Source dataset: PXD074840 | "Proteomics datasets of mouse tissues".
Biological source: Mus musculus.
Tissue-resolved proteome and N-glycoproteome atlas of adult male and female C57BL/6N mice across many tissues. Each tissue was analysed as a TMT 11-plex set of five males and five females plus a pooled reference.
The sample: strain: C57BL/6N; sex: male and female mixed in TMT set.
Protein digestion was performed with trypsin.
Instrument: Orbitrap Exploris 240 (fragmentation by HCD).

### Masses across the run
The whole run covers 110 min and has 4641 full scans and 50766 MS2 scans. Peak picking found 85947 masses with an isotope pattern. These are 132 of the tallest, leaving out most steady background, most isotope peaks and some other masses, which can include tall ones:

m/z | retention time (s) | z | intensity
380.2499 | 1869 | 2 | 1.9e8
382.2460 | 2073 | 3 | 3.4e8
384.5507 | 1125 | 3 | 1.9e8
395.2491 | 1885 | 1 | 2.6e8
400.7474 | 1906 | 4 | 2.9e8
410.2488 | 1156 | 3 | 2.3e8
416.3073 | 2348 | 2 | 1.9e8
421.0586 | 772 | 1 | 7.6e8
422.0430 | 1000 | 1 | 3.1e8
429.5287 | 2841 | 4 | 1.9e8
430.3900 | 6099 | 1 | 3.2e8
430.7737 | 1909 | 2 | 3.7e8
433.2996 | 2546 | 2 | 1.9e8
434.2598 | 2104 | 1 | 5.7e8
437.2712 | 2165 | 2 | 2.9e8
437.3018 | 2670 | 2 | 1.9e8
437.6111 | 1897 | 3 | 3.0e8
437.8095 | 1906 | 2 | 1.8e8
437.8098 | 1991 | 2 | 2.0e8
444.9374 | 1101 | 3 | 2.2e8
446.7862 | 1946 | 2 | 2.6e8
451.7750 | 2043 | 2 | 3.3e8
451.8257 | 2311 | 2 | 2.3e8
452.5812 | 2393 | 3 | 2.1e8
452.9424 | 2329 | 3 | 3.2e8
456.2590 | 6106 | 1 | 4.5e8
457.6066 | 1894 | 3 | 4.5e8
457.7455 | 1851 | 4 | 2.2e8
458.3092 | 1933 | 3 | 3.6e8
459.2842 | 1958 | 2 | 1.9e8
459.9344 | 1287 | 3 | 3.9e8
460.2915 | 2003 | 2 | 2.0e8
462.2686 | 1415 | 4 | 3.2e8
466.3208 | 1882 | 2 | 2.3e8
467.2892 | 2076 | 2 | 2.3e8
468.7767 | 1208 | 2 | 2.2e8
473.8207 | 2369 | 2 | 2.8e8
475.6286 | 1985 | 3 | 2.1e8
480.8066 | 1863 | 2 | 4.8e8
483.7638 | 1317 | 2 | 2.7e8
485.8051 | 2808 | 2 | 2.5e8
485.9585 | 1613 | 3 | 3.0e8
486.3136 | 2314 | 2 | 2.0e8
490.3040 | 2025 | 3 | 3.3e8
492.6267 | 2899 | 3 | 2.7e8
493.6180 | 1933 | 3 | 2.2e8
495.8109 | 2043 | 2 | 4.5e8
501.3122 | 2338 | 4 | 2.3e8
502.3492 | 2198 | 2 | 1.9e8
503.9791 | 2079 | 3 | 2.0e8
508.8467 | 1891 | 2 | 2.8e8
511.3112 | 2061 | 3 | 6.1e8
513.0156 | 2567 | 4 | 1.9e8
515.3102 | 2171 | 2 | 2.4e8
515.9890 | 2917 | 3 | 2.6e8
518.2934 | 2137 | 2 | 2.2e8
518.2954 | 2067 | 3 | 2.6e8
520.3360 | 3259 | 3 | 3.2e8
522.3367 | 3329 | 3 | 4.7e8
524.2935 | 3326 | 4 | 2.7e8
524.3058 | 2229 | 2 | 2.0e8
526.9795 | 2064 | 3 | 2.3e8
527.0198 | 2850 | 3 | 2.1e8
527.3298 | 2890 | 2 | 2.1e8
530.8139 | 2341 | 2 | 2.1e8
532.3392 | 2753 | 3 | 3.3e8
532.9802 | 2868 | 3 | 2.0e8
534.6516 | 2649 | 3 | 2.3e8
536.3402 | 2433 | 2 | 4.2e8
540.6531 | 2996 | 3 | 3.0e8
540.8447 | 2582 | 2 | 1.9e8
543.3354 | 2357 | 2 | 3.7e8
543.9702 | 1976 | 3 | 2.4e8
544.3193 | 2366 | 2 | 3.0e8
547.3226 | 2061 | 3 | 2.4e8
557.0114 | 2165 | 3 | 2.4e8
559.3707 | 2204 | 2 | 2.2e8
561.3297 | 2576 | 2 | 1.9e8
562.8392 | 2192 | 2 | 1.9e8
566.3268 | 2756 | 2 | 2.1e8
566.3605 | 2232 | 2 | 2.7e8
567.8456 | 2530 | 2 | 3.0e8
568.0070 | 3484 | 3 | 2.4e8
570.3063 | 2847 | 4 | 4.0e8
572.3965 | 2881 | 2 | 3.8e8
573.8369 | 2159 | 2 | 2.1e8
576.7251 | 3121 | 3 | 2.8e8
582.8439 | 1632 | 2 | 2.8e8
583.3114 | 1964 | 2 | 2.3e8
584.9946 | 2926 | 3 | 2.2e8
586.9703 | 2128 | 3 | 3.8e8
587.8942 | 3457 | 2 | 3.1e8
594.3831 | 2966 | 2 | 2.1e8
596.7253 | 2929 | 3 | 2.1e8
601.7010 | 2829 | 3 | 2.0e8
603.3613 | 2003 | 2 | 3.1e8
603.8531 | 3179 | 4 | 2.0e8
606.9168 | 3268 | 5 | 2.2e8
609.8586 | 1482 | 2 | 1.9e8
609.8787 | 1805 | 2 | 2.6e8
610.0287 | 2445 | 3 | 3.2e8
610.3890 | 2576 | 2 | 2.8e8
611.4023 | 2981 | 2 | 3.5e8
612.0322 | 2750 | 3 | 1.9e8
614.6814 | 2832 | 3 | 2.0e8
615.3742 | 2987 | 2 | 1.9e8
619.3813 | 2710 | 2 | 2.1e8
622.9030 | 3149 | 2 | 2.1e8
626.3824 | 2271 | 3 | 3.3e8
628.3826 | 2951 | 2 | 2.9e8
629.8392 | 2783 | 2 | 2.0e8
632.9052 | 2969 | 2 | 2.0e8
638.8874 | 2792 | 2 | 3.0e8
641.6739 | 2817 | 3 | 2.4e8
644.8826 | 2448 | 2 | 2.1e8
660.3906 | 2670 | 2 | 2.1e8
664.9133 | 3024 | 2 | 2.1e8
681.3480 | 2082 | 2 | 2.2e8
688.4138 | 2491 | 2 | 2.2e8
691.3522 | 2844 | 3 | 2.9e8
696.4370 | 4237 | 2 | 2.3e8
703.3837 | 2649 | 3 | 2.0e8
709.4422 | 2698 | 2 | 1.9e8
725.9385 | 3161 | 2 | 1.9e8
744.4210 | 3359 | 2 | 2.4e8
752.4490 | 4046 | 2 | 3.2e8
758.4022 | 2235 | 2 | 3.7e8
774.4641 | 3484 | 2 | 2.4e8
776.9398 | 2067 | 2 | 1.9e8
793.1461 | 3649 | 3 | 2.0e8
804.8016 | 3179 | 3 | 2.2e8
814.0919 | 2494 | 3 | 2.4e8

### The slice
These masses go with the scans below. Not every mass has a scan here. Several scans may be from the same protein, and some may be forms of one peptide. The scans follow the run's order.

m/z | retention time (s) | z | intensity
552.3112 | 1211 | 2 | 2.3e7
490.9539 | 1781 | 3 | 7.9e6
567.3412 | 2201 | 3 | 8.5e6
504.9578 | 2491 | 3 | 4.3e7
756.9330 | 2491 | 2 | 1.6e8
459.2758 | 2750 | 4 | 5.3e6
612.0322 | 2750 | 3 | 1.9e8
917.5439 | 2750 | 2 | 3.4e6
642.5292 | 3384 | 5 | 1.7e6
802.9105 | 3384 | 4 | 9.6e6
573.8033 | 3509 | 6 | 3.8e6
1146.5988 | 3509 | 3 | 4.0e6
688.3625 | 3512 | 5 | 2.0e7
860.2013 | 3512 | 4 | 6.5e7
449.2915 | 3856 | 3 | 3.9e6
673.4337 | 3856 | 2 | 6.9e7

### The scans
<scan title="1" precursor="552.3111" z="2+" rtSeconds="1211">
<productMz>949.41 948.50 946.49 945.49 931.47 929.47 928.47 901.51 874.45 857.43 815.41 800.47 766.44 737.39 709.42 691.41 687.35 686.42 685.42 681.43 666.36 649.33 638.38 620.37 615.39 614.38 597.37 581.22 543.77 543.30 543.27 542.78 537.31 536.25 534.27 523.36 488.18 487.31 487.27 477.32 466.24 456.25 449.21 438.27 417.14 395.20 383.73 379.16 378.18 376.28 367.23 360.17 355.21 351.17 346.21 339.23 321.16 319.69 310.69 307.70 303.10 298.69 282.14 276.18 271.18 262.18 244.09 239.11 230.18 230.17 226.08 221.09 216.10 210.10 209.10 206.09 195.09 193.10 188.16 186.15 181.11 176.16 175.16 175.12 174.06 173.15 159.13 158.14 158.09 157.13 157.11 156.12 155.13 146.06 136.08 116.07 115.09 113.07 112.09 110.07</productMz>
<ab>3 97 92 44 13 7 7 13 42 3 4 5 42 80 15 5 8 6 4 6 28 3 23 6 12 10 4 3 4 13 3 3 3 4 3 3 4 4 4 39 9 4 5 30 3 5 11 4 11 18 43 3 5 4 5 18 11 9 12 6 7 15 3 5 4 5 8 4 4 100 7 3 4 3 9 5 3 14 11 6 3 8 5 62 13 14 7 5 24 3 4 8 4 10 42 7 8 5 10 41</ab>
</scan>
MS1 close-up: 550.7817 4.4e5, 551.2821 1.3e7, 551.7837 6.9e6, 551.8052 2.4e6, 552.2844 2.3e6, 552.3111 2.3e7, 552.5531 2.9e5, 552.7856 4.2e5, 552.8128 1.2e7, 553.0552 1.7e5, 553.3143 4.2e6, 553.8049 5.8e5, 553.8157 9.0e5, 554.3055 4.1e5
Interpreted peaks: 175.12 [y1]; 395.20 [y3]; 466.24 [y4]; 666.36 [y6]; 737.39 [y7]; 367.23 [b1]; 438.27 [b2]; 638.38 [b4]; 319.69 [b4 2+]; 709.42 [b5]; 355.21 [b5 2+]; 766.44 [b6]; 383.73 [b6 2+]; 157.11 [y1-H2O]; 158.09 [y1-NH3]; 321.16 [y2-NH3]; 378.18 [y3-NH3]; 449.21 [y4-NH3]; 536.25 [y5-NH3]; 649.33 [y6-NH3]; 620.37 [b4-H2O]; 310.69 [b4-H2O 2+]; 691.41 [b5-H2O]; 346.21 [b5-H2O 2+]; 456.25 [b7-H2O 2+]; 339.23 [a1]; 523.36 [a3]; 681.43 [a5]; 543.30 [p-H2O 2+]; 193.10 [GY-CO internal]; 216.10 [SAG internal]; 221.09 [GY internal]; 379.16 [SAGY internal]; 110.07 [H immonium]; 112.09 [R-NH3 immonium]; 136.08 [Y immonium]; 230.17 [whole tag]
Peptide: [TMT6plex]-HALSAGYR
Reliability: 99%
Protein: Aldo-keto reductase family 1 member A1 (Akr1a1, Q9JII6)

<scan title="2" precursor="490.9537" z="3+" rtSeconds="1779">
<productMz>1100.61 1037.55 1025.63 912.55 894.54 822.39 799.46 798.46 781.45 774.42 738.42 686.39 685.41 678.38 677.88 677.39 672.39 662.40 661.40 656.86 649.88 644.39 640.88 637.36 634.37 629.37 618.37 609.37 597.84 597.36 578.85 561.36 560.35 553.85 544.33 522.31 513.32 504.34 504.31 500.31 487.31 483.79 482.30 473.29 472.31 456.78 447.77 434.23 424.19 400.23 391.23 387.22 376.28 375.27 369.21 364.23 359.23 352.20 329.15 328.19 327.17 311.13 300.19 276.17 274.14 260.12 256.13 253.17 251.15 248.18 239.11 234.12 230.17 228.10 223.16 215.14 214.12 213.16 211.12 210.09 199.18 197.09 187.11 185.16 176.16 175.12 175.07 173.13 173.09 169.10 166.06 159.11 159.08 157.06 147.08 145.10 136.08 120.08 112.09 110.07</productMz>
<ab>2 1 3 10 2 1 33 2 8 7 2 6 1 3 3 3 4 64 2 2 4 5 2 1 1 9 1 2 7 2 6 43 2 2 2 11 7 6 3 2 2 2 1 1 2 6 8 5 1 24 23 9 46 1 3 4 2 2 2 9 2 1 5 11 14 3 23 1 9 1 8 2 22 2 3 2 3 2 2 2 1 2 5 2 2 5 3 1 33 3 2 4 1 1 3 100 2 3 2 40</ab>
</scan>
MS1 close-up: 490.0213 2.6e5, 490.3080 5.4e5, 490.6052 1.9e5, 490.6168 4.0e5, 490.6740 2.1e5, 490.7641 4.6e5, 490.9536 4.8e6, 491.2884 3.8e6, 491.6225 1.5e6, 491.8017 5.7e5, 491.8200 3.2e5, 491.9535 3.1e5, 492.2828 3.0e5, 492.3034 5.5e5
Interpreted peaks: 376.28 [y1]; 504.34 [y2]; 561.36 [y3]; 662.40 [y4]; 799.46 [y5]; 400.23 [y5 2+]; 912.55 [y6]; 456.78 [y6 2+]; 1025.63 [y7]; 513.32 [y7 2+]; 649.88 [y10 2+]; 685.41 [y11 2+]; 173.09 [b2]; 260.12 [b3]; 672.39 [b7]; 487.31 [y2-NH3]; 544.33 [y3-NH3]; 644.39 [y4-H2O]; 781.45 [y5-H2O]; 391.23 [y5-H2O 2+]; 894.54 [y6-H2O]; 447.77 [y6-H2O 2+]; 504.31 [y7-H2O 2+]; 553.85 [y8-H2O 2+]; 597.36 [y9-H2O 2+]; 640.88 [y10-H2O 2+]; 329.15 [b4-H2O]; 145.10 [a2]; 147.08 [SS-CO internal]; 157.06 [SS-H2O internal]; 159.08 [AS internal]; 159.11 [SV-CO internal]; 169.10 [SV-H2O internal]; 175.07 [SS internal]; 185.16 [VL-CO internal]; 187.11 [SV internal]; 211.12 [HT-CO internal]; 213.16 [VL internal]; 223.16 [LH-CO internal]; 239.11 [HT internal]; 251.15 [LH internal]; 256.13 [SSV-H2O internal]; 274.14 [SSV internal]; 300.19 [SVL internal]; 352.20 [LHT internal]; 364.23 [LLH internal]; 387.22 [SSVL internal]; 424.19 [HTGQ internal]; 110.07 [H immonium]; 230.17 [whole tag]
Peptide: TASSVLLHTGQK[TMT6plex]
Reliability: 99%
Protein: Aldo-keto reductase family 1 member A1 (Akr1a1, Q9JII6)

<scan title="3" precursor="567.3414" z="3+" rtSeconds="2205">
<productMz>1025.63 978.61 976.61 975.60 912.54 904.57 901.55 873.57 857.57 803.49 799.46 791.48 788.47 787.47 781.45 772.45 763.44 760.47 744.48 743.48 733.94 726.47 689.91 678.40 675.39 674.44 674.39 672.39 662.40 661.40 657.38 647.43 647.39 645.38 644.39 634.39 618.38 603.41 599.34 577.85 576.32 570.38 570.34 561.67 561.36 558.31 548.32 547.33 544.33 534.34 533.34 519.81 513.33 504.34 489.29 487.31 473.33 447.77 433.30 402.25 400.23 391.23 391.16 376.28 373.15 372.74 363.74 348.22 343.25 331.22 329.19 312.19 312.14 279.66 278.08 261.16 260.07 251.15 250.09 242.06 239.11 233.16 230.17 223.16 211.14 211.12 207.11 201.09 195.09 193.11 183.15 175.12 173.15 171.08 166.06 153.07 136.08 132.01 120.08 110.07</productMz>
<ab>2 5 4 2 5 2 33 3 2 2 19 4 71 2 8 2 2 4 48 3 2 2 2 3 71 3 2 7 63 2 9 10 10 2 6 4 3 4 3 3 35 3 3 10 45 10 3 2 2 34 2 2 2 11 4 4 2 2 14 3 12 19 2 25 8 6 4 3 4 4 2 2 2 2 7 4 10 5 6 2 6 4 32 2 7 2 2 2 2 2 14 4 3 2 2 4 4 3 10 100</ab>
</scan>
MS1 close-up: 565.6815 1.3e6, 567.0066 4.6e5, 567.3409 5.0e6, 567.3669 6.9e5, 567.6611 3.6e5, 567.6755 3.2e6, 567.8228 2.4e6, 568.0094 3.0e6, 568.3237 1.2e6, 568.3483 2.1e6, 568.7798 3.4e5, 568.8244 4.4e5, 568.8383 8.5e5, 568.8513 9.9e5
Compared with scan 2, this peptide measures about 229.16 Da heavier. The peaks in common include that scan's y1, y2, y3, y4, y5, y5 2+, y6 and y7. Moved by the same mass: that scan's b2 to 402.25, b3 to 489.29, b7 to 901.55.
Interpreted peaks: 376.28 [y1]; 504.34 [y2]; 561.36 [y3]; 662.40 [y4]; 799.46 [y5]; 400.23 [y5 2+]; 912.54 [y6]; 1025.63 [y7]; 331.22 [b1]; 402.25 [b2]; 489.29 [b3]; 576.32 [b4]; 675.39 [b5]; 788.47 [b6]; 901.55 [b7]; 519.81 [b8 2+]; 570.34 [b9 2+]; 487.31 [y2-NH3]; 544.33 [y3-NH3]; 644.39 [y4-H2O]; 645.38 [y4-NH3]; 781.45 [y5-H2O]; 391.23 [y5-H2O 2+]; 447.77 [y6-H2O 2+]; 558.31 [b4-H2O]; 657.38 [b5-H2O]; 548.32 [a4]; 647.39 [a5]; 760.47 [a6]; 873.57 [a7]; 211.12 [HT-CO internal]; 223.16 [LH-CO internal]; 239.11 [HT internal]; 251.15 [LH internal]; 110.07 [H immonium]; 230.17 [whole tag]
Peptide: [TMT6plex]-TASSVLLHTGQK[TMT6plex]
Reliability: 99%
Protein: Aldo-keto reductase family 1 member A1 (Akr1a1, Q9JII6)

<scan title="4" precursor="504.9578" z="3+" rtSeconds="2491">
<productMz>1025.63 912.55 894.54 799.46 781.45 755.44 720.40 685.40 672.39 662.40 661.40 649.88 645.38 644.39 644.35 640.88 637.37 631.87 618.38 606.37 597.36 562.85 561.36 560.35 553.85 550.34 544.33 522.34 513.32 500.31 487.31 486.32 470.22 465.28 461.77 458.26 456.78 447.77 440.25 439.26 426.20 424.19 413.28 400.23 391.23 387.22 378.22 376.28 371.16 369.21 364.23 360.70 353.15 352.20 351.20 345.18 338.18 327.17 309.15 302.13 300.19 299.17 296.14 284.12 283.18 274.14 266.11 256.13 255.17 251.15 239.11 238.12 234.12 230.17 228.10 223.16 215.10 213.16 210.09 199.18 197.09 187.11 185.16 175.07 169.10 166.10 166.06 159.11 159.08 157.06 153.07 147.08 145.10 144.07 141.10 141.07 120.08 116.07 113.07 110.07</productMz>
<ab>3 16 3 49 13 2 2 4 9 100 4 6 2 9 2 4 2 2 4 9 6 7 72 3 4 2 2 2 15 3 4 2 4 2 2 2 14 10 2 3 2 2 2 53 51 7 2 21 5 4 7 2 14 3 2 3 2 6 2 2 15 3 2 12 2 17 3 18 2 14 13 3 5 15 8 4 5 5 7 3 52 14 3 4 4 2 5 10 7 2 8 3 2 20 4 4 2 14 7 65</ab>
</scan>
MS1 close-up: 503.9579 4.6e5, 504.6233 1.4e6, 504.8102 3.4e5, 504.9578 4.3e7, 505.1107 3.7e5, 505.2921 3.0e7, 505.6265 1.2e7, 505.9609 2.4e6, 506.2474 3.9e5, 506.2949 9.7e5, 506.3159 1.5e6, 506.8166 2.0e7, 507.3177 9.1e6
Compared with scan 2, this peptide measures about 42.01 Da heavier. The peaks in common include that scan's y5, y5 2+, y6, y6 2+, y7, y7 2+, y10 2+ and y11 2+. Shifted by that mass: scan 2's b2 to 215.10, b3 to 302.13.
Interpreted peaks: 376.28 [y1]; 561.36 [y3]; 662.40 [y4]; 799.46 [y5]; 400.23 [y5 2+]; 912.55 [y6]; 456.78 [y6 2+]; 1025.63 [y7]; 513.32 [y7 2+]; 562.85 [y8 2+]; 606.37 [y9 2+]; 649.88 [y10 2+]; 685.40 [y11 2+]; 144.07 [b1]; 215.10 [b2]; 302.13 [b3]; 486.32 [y2-H2O]; 487.31 [y2-NH3]; 544.33 [y3-NH3]; 644.39 [y4-H2O]; 645.38 [y4-NH3]; 781.45 [y5-H2O]; 391.23 [y5-H2O 2+]; 894.54 [y6-H2O]; 447.77 [y6-H2O 2+]; 553.85 [y8-H2O 2+]; 597.36 [y9-H2O 2+]; 640.88 [y10-H2O 2+]; 197.09 [b2-H2O]; 284.12 [b3-H2O]; 371.16 [b4-H2O]; 470.22 [b5-H2O]; 116.07 [a1]; 187.11 [a2]; 274.14 [a3]; 141.07 [AS-H2O internal]; 147.08 [SS-CO internal]; 157.06 [SS-H2O internal]; 159.08 [AS internal]; 175.07 [SS internal]; 185.16 [VL-CO internal]; 213.16 [VL internal]; 223.16 [LH-CO internal]; 239.11 [HT internal]; 251.15 [LH internal]; 296.14 [HTG internal]; 300.19 [SVL internal]; 345.18 [ASSV internal]; 352.20 [LHT internal]; 364.23 [LLH internal]; 387.22 [SSVL internal]; 413.28 [SVLL internal]; 424.19 [HTGQ internal]; 465.28 [LLHT internal]; 110.07 [H immonium]; 230.17 [whole tag]
Peptide: [Acetyl]-TASSVLLHTGQK[TMT6plex]
Reliability: 99%
Protein: Aldo-keto reductase family 1 member A1 (Akr1a1, Q9JII6)

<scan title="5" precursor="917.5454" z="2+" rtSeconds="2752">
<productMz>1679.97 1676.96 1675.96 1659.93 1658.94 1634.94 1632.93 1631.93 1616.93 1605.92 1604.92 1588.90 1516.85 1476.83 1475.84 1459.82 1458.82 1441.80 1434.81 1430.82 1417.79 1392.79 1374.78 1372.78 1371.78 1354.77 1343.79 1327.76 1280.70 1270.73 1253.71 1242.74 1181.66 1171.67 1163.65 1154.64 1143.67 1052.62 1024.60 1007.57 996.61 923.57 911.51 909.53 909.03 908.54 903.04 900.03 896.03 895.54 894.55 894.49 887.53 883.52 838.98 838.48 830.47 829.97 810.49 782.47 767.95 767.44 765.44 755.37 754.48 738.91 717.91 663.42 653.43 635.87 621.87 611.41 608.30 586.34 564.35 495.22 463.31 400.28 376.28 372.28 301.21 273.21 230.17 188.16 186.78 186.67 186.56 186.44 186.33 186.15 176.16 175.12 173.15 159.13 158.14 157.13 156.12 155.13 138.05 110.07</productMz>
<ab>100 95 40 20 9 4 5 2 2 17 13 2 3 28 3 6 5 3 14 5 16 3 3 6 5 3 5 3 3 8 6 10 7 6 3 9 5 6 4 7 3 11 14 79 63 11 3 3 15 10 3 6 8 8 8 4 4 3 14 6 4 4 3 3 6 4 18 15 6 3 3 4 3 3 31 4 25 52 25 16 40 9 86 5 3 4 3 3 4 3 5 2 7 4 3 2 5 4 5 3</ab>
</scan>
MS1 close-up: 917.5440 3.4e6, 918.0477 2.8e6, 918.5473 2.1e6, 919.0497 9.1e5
Interpreted peaks: 376.28 [y1]; 463.31 [y2]; 564.35 [y3]; 663.42 [y4]; 810.49 [y5]; 923.57 [y6]; 1052.62 [y7]; 1181.66 [y8]; 1434.81 [y10]; 717.91 [y10 2+]; 767.44 [y11 2+]; 301.21 [b1]; 400.28 [b2]; 653.43 [b4]; 782.47 [b5]; 911.51 [b6]; 1024.60 [b7]; 1171.67 [b8]; 586.34 [b8 2+]; 1270.73 [b9]; 635.87 [b9 2+]; 1371.78 [b10]; 1458.82 [b11]; 1163.65 [y8-H2O]; 1417.79 [y10-NH3]; 1516.85 [y11-NH3]; 765.44 [b5-NH3]; 894.49 [b6-NH3]; 1007.57 [b7-NH3]; 1154.64 [b8-NH3]; 1253.71 [b9-NH3]; 273.21 [a1]; 372.28 [a2]; 754.48 [a5]; 883.52 [a6]; 996.61 [a7]; 1143.67 [a8]; 1242.74 [a9]; 1343.79 [a10]; 1430.82 [a11]; 908.54 [p-H2O 2+]; 909.03 [p-NH3 2+]; 230.17 [whole tag]; 767.95 [y11 2+ isotope]; 909.53 [p-NH3 2+ isotope]; 1372.78 [b10 isotope]; 1459.82 [b11 isotope]
Peptide: [TMT6plex]-AVPREELFVTSK[TMT6plex]
Reliability: 99%
Protein: Aldo-keto reductase family 1 member A1 (Akr1a1, Q9JII6)

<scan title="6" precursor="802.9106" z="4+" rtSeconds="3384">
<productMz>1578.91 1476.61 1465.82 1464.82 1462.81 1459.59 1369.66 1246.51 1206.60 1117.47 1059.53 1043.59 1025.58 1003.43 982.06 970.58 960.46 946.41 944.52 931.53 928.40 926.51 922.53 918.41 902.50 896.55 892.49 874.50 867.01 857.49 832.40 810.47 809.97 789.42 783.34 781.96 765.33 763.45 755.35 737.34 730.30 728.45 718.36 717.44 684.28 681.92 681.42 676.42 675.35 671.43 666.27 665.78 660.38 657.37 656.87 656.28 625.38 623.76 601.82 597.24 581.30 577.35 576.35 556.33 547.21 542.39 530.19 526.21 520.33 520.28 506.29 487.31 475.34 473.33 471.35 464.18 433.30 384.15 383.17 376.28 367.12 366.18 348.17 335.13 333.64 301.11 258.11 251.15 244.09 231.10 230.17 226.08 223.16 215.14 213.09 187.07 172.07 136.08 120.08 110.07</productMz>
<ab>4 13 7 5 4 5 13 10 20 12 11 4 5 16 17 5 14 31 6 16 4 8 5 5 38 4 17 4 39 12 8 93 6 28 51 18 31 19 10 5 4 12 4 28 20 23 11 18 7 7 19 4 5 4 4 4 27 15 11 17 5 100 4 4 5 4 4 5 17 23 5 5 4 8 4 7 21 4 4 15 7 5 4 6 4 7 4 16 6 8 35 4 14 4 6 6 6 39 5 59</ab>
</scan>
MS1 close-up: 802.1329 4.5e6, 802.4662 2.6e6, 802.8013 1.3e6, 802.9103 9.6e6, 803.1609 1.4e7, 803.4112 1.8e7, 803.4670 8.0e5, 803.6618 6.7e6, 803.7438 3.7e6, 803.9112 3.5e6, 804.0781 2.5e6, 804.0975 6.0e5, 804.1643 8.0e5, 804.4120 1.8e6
Interpreted peaks: 376.28 [y1]; 433.30 [y2]; 520.33 [y3]; 577.35 [y4]; 676.42 [y5]; 763.45 [y6]; 892.49 [y7]; 625.38 [y8 2+]; 681.92 [y9 2+]; 717.44 [y10 2+]; 781.96 [y11 2+]; 810.47 [y12 2+]; 867.01 [y13 2+]; 931.53 [y14 2+]; 982.06 [y15 2+]; 251.15 [b2]; 366.18 [b3]; 526.21 [b4]; 597.24 [b5]; 684.28 [b6]; 783.34 [b7]; 946.41 [b8]; 1003.43 [b9]; 1117.47 [b10]; 1246.51 [b11]; 623.76 [b11 2+]; 1476.61 [b13]; 922.53 [y14-H2O 2+]; 348.17 [b3-H2O]; 666.27 [b6-H2O]; 333.64 [b6-H2O 2+]; 765.33 [b7-H2O]; 383.17 [b7-H2O 2+]; 928.40 [b8-H2O]; 1459.59 [b13-NH3]; 223.16 [a2]; 755.35 [a7]; 918.41 [a8]; 172.07 [GN internal]; 187.07 [GE internal]; 213.09 [ET-H2O internal]; 226.08 [NE-H2O internal]; 231.10 [ET internal]; 244.09 [NE internal]; 258.11 [GEA internal]; 301.11 [GNE internal]; 335.13 [YGN internal]; 464.18 [YGNE internal]; 471.35 [LK[TMT6plex] internal]; 487.31 [K[TMT6plex]E internal]; 542.39 [ALK[TMT6plex] internal]; 671.43 [EALK[TMT6plex] internal]; 110.07 [H immonium]; 136.08 [Y immonium]; 230.17 [whole tag]
Peptide: HIDC[Carbamidomethyl]ASVYGNETEIGEALK[TMT6plex]ESVGSGK[TMT6plex]
Reliability: 99%
Protein: Aldo-keto reductase family 1 member A1 (Akr1a1, Q9JII6)

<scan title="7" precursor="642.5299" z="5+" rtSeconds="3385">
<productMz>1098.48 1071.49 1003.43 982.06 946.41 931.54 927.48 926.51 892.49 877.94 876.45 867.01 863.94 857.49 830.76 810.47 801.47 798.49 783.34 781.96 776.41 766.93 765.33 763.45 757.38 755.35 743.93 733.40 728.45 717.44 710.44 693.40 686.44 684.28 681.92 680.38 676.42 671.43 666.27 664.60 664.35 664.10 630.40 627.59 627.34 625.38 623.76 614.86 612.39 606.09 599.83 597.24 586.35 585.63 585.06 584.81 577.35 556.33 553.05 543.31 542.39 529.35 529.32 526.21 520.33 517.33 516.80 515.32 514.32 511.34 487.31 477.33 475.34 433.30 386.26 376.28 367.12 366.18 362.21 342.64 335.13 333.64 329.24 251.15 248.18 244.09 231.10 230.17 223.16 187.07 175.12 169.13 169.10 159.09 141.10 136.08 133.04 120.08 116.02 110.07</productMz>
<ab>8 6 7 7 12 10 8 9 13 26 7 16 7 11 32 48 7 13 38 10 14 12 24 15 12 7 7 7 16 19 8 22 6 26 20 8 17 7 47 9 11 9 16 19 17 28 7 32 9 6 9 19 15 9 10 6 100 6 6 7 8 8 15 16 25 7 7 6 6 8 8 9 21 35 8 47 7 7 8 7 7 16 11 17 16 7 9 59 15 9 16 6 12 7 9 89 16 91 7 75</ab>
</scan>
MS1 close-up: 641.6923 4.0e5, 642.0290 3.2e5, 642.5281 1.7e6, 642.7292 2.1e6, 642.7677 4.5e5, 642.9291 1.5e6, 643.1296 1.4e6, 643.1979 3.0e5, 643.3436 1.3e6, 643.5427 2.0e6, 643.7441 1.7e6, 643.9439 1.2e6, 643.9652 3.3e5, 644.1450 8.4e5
Same neutral mass as scan 6, at another charge and at about the same time. The peaks in common include scan 6's y8 2+, y9 2+, y10 2+, y11 2+, y12 2+, y13 2+, y14 2+ and y15 2+.
Interpreted peaks: 376.28 [y1]; 433.30 [y2]; 520.33 [y3]; 577.35 [y4]; 676.42 [y5]; 763.45 [y6]; 892.49 [y7]; 625.38 [y8 2+]; 681.92 [y9 2+]; 717.44 [y10 2+]; 781.96 [y11 2+]; 810.47 [y12 2+]; 867.01 [y13 2+]; 931.54 [y14 2+]; 982.06 [y15 2+]; 251.15 [b2]; 366.18 [b3]; 526.21 [b4]; 597.24 [b5]; 684.28 [b6]; 342.64 [b6 2+]; 783.34 [b7]; 946.41 [b8]; 1003.43 [b9]; 623.76 [b11 2+]; 801.47 [y12-H2O 2+]; 666.27 [b6-H2O]; 333.64 [b6-H2O 2+]; 765.33 [b7-H2O]; 223.16 [a2]; 755.35 [a7]; 187.07 [GE internal]; 231.10 [ET internal]; 244.09 [NE internal]; 335.13 [YGN internal]; 487.31 [K[TMT6plex]E internal]; 542.39 [ALK[TMT6plex] internal]; 671.43 [EALK[TMT6plex] internal]; 110.07 [H immonium]; 133.04 [C(cam) immonium]; 136.08 [Y immonium]; 230.17 [whole tag]
Peptide: HIDC[Carbamidomethyl]ASVYGNETEIGEALK[TMT6plex]ESVGSGK[TMT6plex]
Reliability: 99%
Protein: Aldo-keto reductase family 1 member A1 (Akr1a1, Q9JII6)

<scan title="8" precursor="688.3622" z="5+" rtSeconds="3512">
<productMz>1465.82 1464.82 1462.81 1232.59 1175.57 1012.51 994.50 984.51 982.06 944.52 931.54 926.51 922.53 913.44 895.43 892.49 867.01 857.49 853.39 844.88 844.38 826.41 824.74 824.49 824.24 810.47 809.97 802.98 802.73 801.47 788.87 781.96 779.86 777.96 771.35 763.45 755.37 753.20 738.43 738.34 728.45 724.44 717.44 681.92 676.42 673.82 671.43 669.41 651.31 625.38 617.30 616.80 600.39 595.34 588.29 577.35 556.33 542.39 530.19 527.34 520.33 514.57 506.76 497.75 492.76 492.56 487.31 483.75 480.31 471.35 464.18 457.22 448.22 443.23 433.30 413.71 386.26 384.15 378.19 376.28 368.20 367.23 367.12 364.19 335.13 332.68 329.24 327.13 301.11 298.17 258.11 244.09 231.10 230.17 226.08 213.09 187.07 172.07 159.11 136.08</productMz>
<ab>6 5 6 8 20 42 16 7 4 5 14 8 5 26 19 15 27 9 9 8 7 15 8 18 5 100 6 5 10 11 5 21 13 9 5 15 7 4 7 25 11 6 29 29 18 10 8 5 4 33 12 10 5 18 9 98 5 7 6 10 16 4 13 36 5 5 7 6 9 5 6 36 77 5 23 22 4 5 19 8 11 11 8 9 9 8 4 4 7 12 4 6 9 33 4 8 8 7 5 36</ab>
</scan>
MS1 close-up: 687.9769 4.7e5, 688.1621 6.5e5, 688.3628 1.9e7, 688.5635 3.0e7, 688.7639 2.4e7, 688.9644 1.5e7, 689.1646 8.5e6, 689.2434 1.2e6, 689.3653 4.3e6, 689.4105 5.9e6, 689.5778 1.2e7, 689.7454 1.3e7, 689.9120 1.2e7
Compared with scan 6, this peptide measures about 229.16 Da heavier. Recurring here: that scan's y8 2+, y9 2+, y10 2+, y11 2+, y12 2+, y13 2+, y14 2+ and y15 2+. Moved by the same mass: scan 6's b2 to 480.31, b3 to 595.34, b4 to 755.37, b5 to 826.41, b6 to 913.44.
Interpreted peaks: 376.28 [y1]; 433.30 [y2]; 520.33 [y3]; 577.35 [y4]; 676.42 [y5]; 763.45 [y6]; 892.49 [y7]; 625.38 [y8 2+]; 681.92 [y9 2+]; 717.44 [y10 2+]; 781.96 [y11 2+]; 810.47 [y12 2+]; 867.01 [y13 2+]; 931.54 [y14 2+]; 982.06 [y15 2+]; 367.23 [b1]; 480.31 [b2]; 595.34 [b3]; 298.17 [b3 2+]; 755.37 [b4]; 378.19 [b4 2+]; 826.41 [b5]; 413.71 [b5 2+]; 913.44 [b6]; 457.22 [b6 2+]; 1012.51 [b7]; 506.76 [b7 2+]; 1175.57 [b8]; 588.29 [b8 2+]; 1232.59 [b9]; 616.80 [b9 2+]; 673.82 [b10 2+]; 738.34 [b11 2+]; 788.87 [b12 2+]; 853.39 [b13 2+]; 801.47 [y12-H2O 2+]; 922.53 [y14-H2O 2+]; 895.43 [b6-H2O]; 448.22 [b6-H2O 2+]; 994.50 [b7-H2O]; 497.75 [b7-H2O 2+]; 779.86 [b12-H2O 2+]; 844.38 [b13-H2O 2+]; 844.88 [b13-NH3 2+]; 984.51 [a7]; 172.07 [GN internal]; 187.07 [GE internal]; 213.09 [ET-H2O internal]; 226.08 [NE-H2O internal]; 231.10 [ET internal]; 244.09 [NE internal]; 258.11 [GEA internal]; 301.11 [GNE internal]; 335.13 [YGN internal]; 464.18 [YGNE internal]; 471.35 [LK[TMT6plex] internal]; 487.31 [K[TMT6plex]E internal]; 542.39 [ALK[TMT6plex] internal]; 600.39 [LK[TMT6plex]E internal]; 671.43 [EALK[TMT6plex] internal]; 136.08 [Y immonium]; 230.17 [whole tag]; 617.30 [b9 2+ isotope]
Peptide: [TMT6plex]-HIDC[Carbamidomethyl]ASVYGNETEIGEALK[TMT6plex]ESVGSGK[TMT6plex]
Reliability: 99%
Protein: Aldo-keto reductase family 1 member A1 (Akr1a1, Q9JII6)

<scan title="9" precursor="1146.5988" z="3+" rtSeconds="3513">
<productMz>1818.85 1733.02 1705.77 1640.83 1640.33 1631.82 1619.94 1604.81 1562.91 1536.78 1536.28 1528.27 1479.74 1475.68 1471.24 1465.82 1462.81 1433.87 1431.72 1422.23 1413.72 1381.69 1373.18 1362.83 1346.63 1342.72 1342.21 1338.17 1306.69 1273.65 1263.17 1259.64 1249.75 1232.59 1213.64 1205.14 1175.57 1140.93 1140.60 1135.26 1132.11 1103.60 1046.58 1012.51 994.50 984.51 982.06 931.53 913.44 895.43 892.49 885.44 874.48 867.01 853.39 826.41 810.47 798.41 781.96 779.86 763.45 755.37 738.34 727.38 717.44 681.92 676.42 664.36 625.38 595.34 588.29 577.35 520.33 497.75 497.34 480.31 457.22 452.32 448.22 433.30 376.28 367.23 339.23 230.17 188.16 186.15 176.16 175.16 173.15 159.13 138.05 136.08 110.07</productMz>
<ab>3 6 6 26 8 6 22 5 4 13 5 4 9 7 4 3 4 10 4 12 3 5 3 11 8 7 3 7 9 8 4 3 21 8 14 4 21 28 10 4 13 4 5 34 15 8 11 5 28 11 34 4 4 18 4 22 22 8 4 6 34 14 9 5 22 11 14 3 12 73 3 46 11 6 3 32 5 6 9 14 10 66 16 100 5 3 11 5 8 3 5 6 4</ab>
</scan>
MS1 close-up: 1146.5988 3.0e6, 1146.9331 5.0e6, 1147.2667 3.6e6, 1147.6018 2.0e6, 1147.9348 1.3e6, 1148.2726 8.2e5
The same neutral mass as scan 8, in a different charge state and at about the same time. Recurring here: scan 8's y8 2+, y9 2+, y10 2+, y11 2+, y12 2+, y13 2+, y14 2+ and y15 2+.
Interpreted peaks: 376.28 [y1]; 433.30 [y2]; 520.33 [y3]; 577.35 [y4]; 676.42 [y5]; 763.45 [y6]; 892.49 [y7]; 1249.75 [y8]; 625.38 [y8 2+]; 1362.83 [y9]; 681.92 [y9 2+]; 1433.87 [y10]; 717.44 [y10 2+]; 1562.91 [y11]; 781.96 [y11 2+]; 1619.94 [y12]; 810.47 [y12 2+]; 1733.02 [y13]; 867.01 [y13 2+]; 931.53 [y14 2+]; 982.06 [y15 2+]; 1046.58 [y16 2+]; 1103.60 [y17 2+]; 1132.11 [y18 2+]; 1213.64 [y19 2+]; 1263.17 [y20 2+]; 1306.69 [y21 2+]; 1342.21 [y22 2+]; 1422.23 [y23 2+]; 1479.74 [y24 2+]; 1536.28 [y25 2+]; 367.23 [b1]; 480.31 [b2]; 595.34 [b3]; 755.37 [b4]; 826.41 [b5]; 913.44 [b6]; 457.22 [b6 2+]; 1012.51 [b7]; 1175.57 [b8]; 588.29 [b8 2+]; 1232.59 [b9]; 1346.63 [b10]; 1475.68 [b11]; 738.34 [b11 2+]; 1705.77 [b13]; 853.39 [b13 2+]; 1818.85 [b14]; 1273.65 [b19 2+]; 1338.17 [b20 2+]; 1381.69 [b21 2+]; 874.48 [y7-H2O]; 1205.14 [y19-NH3 2+]; 1413.72 [y23-NH3 2+]; 1471.24 [y24-NH3 2+]; 895.43 [b6-H2O]; 448.22 [b6-H2O 2+]; 994.50 [b7-H2O]; 497.75 [b7-H2O 2+]; 779.86 [b12-H2O 2+]; 1373.18 [b21-NH3 2+]; 339.23 [a1]; 452.32 [a2]; 727.38 [a4]; 798.41 [a5]; 885.44 [a6]; 984.51 [a7]; 1140.60 [p-H2O 3+]; 1140.93 [p-NH3 3+]; 110.07 [H immonium]; 136.08 [Y immonium]; 230.17 [whole tag]; 1342.72 [y22 2+ isotope]; 1536.78 [y25 2+ isotope]
Peptide: [TMT6plex]-HIDC[Carbamidomethyl]ASVYGNETEIGEALK[TMT6plex]ESVGSGK[TMT6plex]
Reliability: 99%
Protein: Aldo-keto reductase family 1 member A1 (Akr1a1, Q9JII6)

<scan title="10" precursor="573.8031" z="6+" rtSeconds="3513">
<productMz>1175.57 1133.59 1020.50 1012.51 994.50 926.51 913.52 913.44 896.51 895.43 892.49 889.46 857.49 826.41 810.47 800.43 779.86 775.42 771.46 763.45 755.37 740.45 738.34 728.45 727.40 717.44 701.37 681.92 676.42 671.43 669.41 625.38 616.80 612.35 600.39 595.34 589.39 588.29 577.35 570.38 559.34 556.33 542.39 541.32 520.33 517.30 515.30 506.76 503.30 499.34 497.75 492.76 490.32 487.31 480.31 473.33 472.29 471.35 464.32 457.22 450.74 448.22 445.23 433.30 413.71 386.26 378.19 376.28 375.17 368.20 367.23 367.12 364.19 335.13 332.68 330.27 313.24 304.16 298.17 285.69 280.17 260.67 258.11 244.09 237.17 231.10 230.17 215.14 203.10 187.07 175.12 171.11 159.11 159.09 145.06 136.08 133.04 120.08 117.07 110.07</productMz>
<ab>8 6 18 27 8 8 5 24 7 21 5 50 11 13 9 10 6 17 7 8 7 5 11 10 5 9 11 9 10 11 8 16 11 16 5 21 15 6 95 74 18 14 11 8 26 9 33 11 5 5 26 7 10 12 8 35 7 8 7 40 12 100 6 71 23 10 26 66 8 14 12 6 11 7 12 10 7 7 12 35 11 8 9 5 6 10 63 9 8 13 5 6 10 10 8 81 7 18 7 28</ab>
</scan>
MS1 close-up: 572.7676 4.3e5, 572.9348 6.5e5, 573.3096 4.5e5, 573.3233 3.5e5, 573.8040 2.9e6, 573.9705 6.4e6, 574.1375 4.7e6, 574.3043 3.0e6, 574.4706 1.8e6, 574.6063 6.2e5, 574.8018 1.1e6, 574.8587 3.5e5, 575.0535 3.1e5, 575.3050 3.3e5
Same neutral mass as scan 8, at another charge and at about the same time. Recurring here: scan 8's y4, y5, y6, y7, y8 2+, y9 2+, y10 2+ and y12 2+.
Interpreted peaks: 376.28 [y1]; 433.30 [y2]; 520.33 [y3]; 260.67 [y3 2+]; 577.35 [y4]; 676.42 [y5]; 763.45 [y6]; 892.49 [y7]; 625.38 [y8 2+]; 681.92 [y9 2+]; 717.44 [y10 2+]; 810.47 [y12 2+]; 367.23 [b1]; 480.31 [b2]; 595.34 [b3]; 298.17 [b3 2+]; 755.37 [b4]; 378.19 [b4 2+]; 826.41 [b5]; 413.71 [b5 2+]; 913.44 [b6]; 457.22 [b6 2+]; 1012.51 [b7]; 506.76 [b7 2+]; 1175.57 [b8]; 588.29 [b8 2+]; 616.80 [b9 2+]; 738.34 [b11 2+]; 503.30 [y3-NH3]; 559.34 [y4-H2O]; 280.17 [y4-H2O 2+]; 895.43 [b6-H2O]; 448.22 [b6-H2O 2+]; 994.50 [b7-H2O]; 497.75 [b7-H2O 2+]; 779.86 [b12-H2O 2+]; 117.07 [GS-CO internal]; 145.06 [GS internal]; 171.11 [IG internal]; 187.07 [GE internal]; 203.10 [ET-CO internal]; 231.10 [ET internal]; 244.09 [NE internal]; 258.11 [GEA internal]; 335.13 [YGN internal]; 471.35 [LK[TMT6plex] internal]; 487.31 [K[TMT6plex]E internal]; 542.39 [ALK[TMT6plex] internal]; 600.39 [LK[TMT6plex]E internal]; 671.43 [EALK[TMT6plex] internal]; 110.07 [H immonium]; 133.04 [C(cam) immonium]; 136.08 [Y immonium]; 230.17 [whole tag]
Peptide: [TMT6plex]-HIDC[Carbamidomethyl]ASVYGNETEIGEALK[TMT6plex]ESVGSGK[TMT6plex]
Reliability: 99%
Protein: Aldo-keto reductase family 1 member A1 (Akr1a1, Q9JII6)

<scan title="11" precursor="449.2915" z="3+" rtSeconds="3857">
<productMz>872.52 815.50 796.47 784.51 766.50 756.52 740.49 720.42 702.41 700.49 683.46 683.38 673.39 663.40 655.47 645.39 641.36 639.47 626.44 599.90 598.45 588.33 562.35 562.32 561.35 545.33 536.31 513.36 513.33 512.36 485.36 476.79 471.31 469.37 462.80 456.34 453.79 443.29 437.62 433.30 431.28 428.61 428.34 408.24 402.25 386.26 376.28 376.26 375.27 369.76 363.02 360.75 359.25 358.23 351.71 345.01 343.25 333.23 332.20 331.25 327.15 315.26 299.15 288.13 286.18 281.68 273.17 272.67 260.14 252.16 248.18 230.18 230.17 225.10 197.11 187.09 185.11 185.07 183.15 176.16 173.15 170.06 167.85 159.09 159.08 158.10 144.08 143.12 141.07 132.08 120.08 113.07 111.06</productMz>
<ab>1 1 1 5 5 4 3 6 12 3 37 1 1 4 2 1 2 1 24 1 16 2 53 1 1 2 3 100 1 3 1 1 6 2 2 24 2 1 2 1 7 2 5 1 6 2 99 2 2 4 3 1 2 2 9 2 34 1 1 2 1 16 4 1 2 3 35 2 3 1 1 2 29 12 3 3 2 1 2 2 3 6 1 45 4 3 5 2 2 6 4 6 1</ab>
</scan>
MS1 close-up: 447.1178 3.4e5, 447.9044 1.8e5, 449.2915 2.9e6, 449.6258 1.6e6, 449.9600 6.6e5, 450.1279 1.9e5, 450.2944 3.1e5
Interpreted peaks: 376.28 [y1]; 562.35 [y2]; 281.68 [y2 2+]; 663.40 [y3]; 332.20 [y3 2+]; 720.42 [y4]; 343.25 [b1]; 456.34 [b2]; 513.36 [b3]; 626.44 [b4]; 683.46 [b5]; 784.51 [b6]; 359.25 [y1-NH3]; 545.33 [y2-NH3]; 273.17 [y2-NH3 2+]; 645.39 [y3-H2O]; 702.41 [y4-H2O]; 351.71 [y4-H2O 2+]; 815.50 [y5-H2O]; 872.52 [y6-H2O]; 766.50 [b6-H2O]; 315.26 [a1]; 428.34 [a2]; 485.36 [a3]; 598.45 [a4]; 655.47 [a5]; 756.52 [a6]; 443.29 [p-H2O 3+]; 141.07 [GT-H2O internal]; 159.08 [GT internal]; 260.14 [TW-CO internal]; 288.13 [TW internal]; 159.09 [W immonium]; 230.17 [whole tag]
Peptide: [TMT6plex]-LIGLGTWK[TMT6plex]
Reliability: 99%
Protein: Aldo-keto reductase family 1 member A1 (Akr1a1, Q9JII6)

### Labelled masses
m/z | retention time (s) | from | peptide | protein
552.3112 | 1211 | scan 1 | [TMT6plex]-HALSAGYR | Akr1a1
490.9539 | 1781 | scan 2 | TASSVLLHTGQK[TMT6plex] | Akr1a1
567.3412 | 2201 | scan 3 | [TMT6plex]-TASSVLLHTGQK[TMT6plex] | Akr1a1
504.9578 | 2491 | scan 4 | [Acetyl]-TASSVLLHTGQK[TMT6plex] | Akr1a1
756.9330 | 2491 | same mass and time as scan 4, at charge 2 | [Acetyl]-TASSVLLHTGQK[TMT6plex] | Akr1a1
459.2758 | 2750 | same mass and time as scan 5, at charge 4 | [TMT6plex]-AVPREELFVTSK[TMT6plex] | Akr1a1
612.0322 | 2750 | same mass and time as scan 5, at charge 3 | [TMT6plex]-AVPREELFVTSK[TMT6plex] | Akr1a1
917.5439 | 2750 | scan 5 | [TMT6plex]-AVPREELFVTSK[TMT6plex] | Akr1a1
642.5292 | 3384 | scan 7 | HIDC[Carbamidomethyl]ASVYGNETEIGEALK[TMT6plex]ESVGSGK[TMT6plex] | Akr1a1
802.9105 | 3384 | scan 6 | HIDC[Carbamidomethyl]ASVYGNETEIGEALK[TMT6plex]ESVGSGK[TMT6plex] | Akr1a1
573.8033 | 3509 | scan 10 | [TMT6plex]-HIDC[Carbamidomethyl]ASVYGNETEIGEALK[TMT6plex]ESVGSGK[TMT6plex] | Akr1a1
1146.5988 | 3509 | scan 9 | [TMT6plex]-HIDC[Carbamidomethyl]ASVYGNETEIGEALK[TMT6plex]ESVGSGK[TMT6plex] | Akr1a1
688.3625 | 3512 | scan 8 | [TMT6plex]-HIDC[Carbamidomethyl]ASVYGNETEIGEALK[TMT6plex]ESVGSGK[TMT6plex] | Akr1a1
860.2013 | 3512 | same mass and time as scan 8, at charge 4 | [TMT6plex]-HIDC[Carbamidomethyl]ASVYGNETEIGEALK[TMT6plex]ESVGSGK[TMT6plex] | Akr1a1
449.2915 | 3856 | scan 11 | [TMT6plex]-LIGLGTWK[TMT6plex] | Akr1a1
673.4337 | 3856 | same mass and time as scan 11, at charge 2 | [TMT6plex]-LIGLGTWK[TMT6plex] | Akr1a1

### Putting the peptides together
- Scans 1, 2, 3, 4, 5, 6, 7, 8, 9, 10 and 11: 5 peptides of Aldo-keto reductase family 1 member A1 (Akr1a1, Q9JII6). These scans cover residues 2-13, 16-23 and 35-80 of its 325 residues.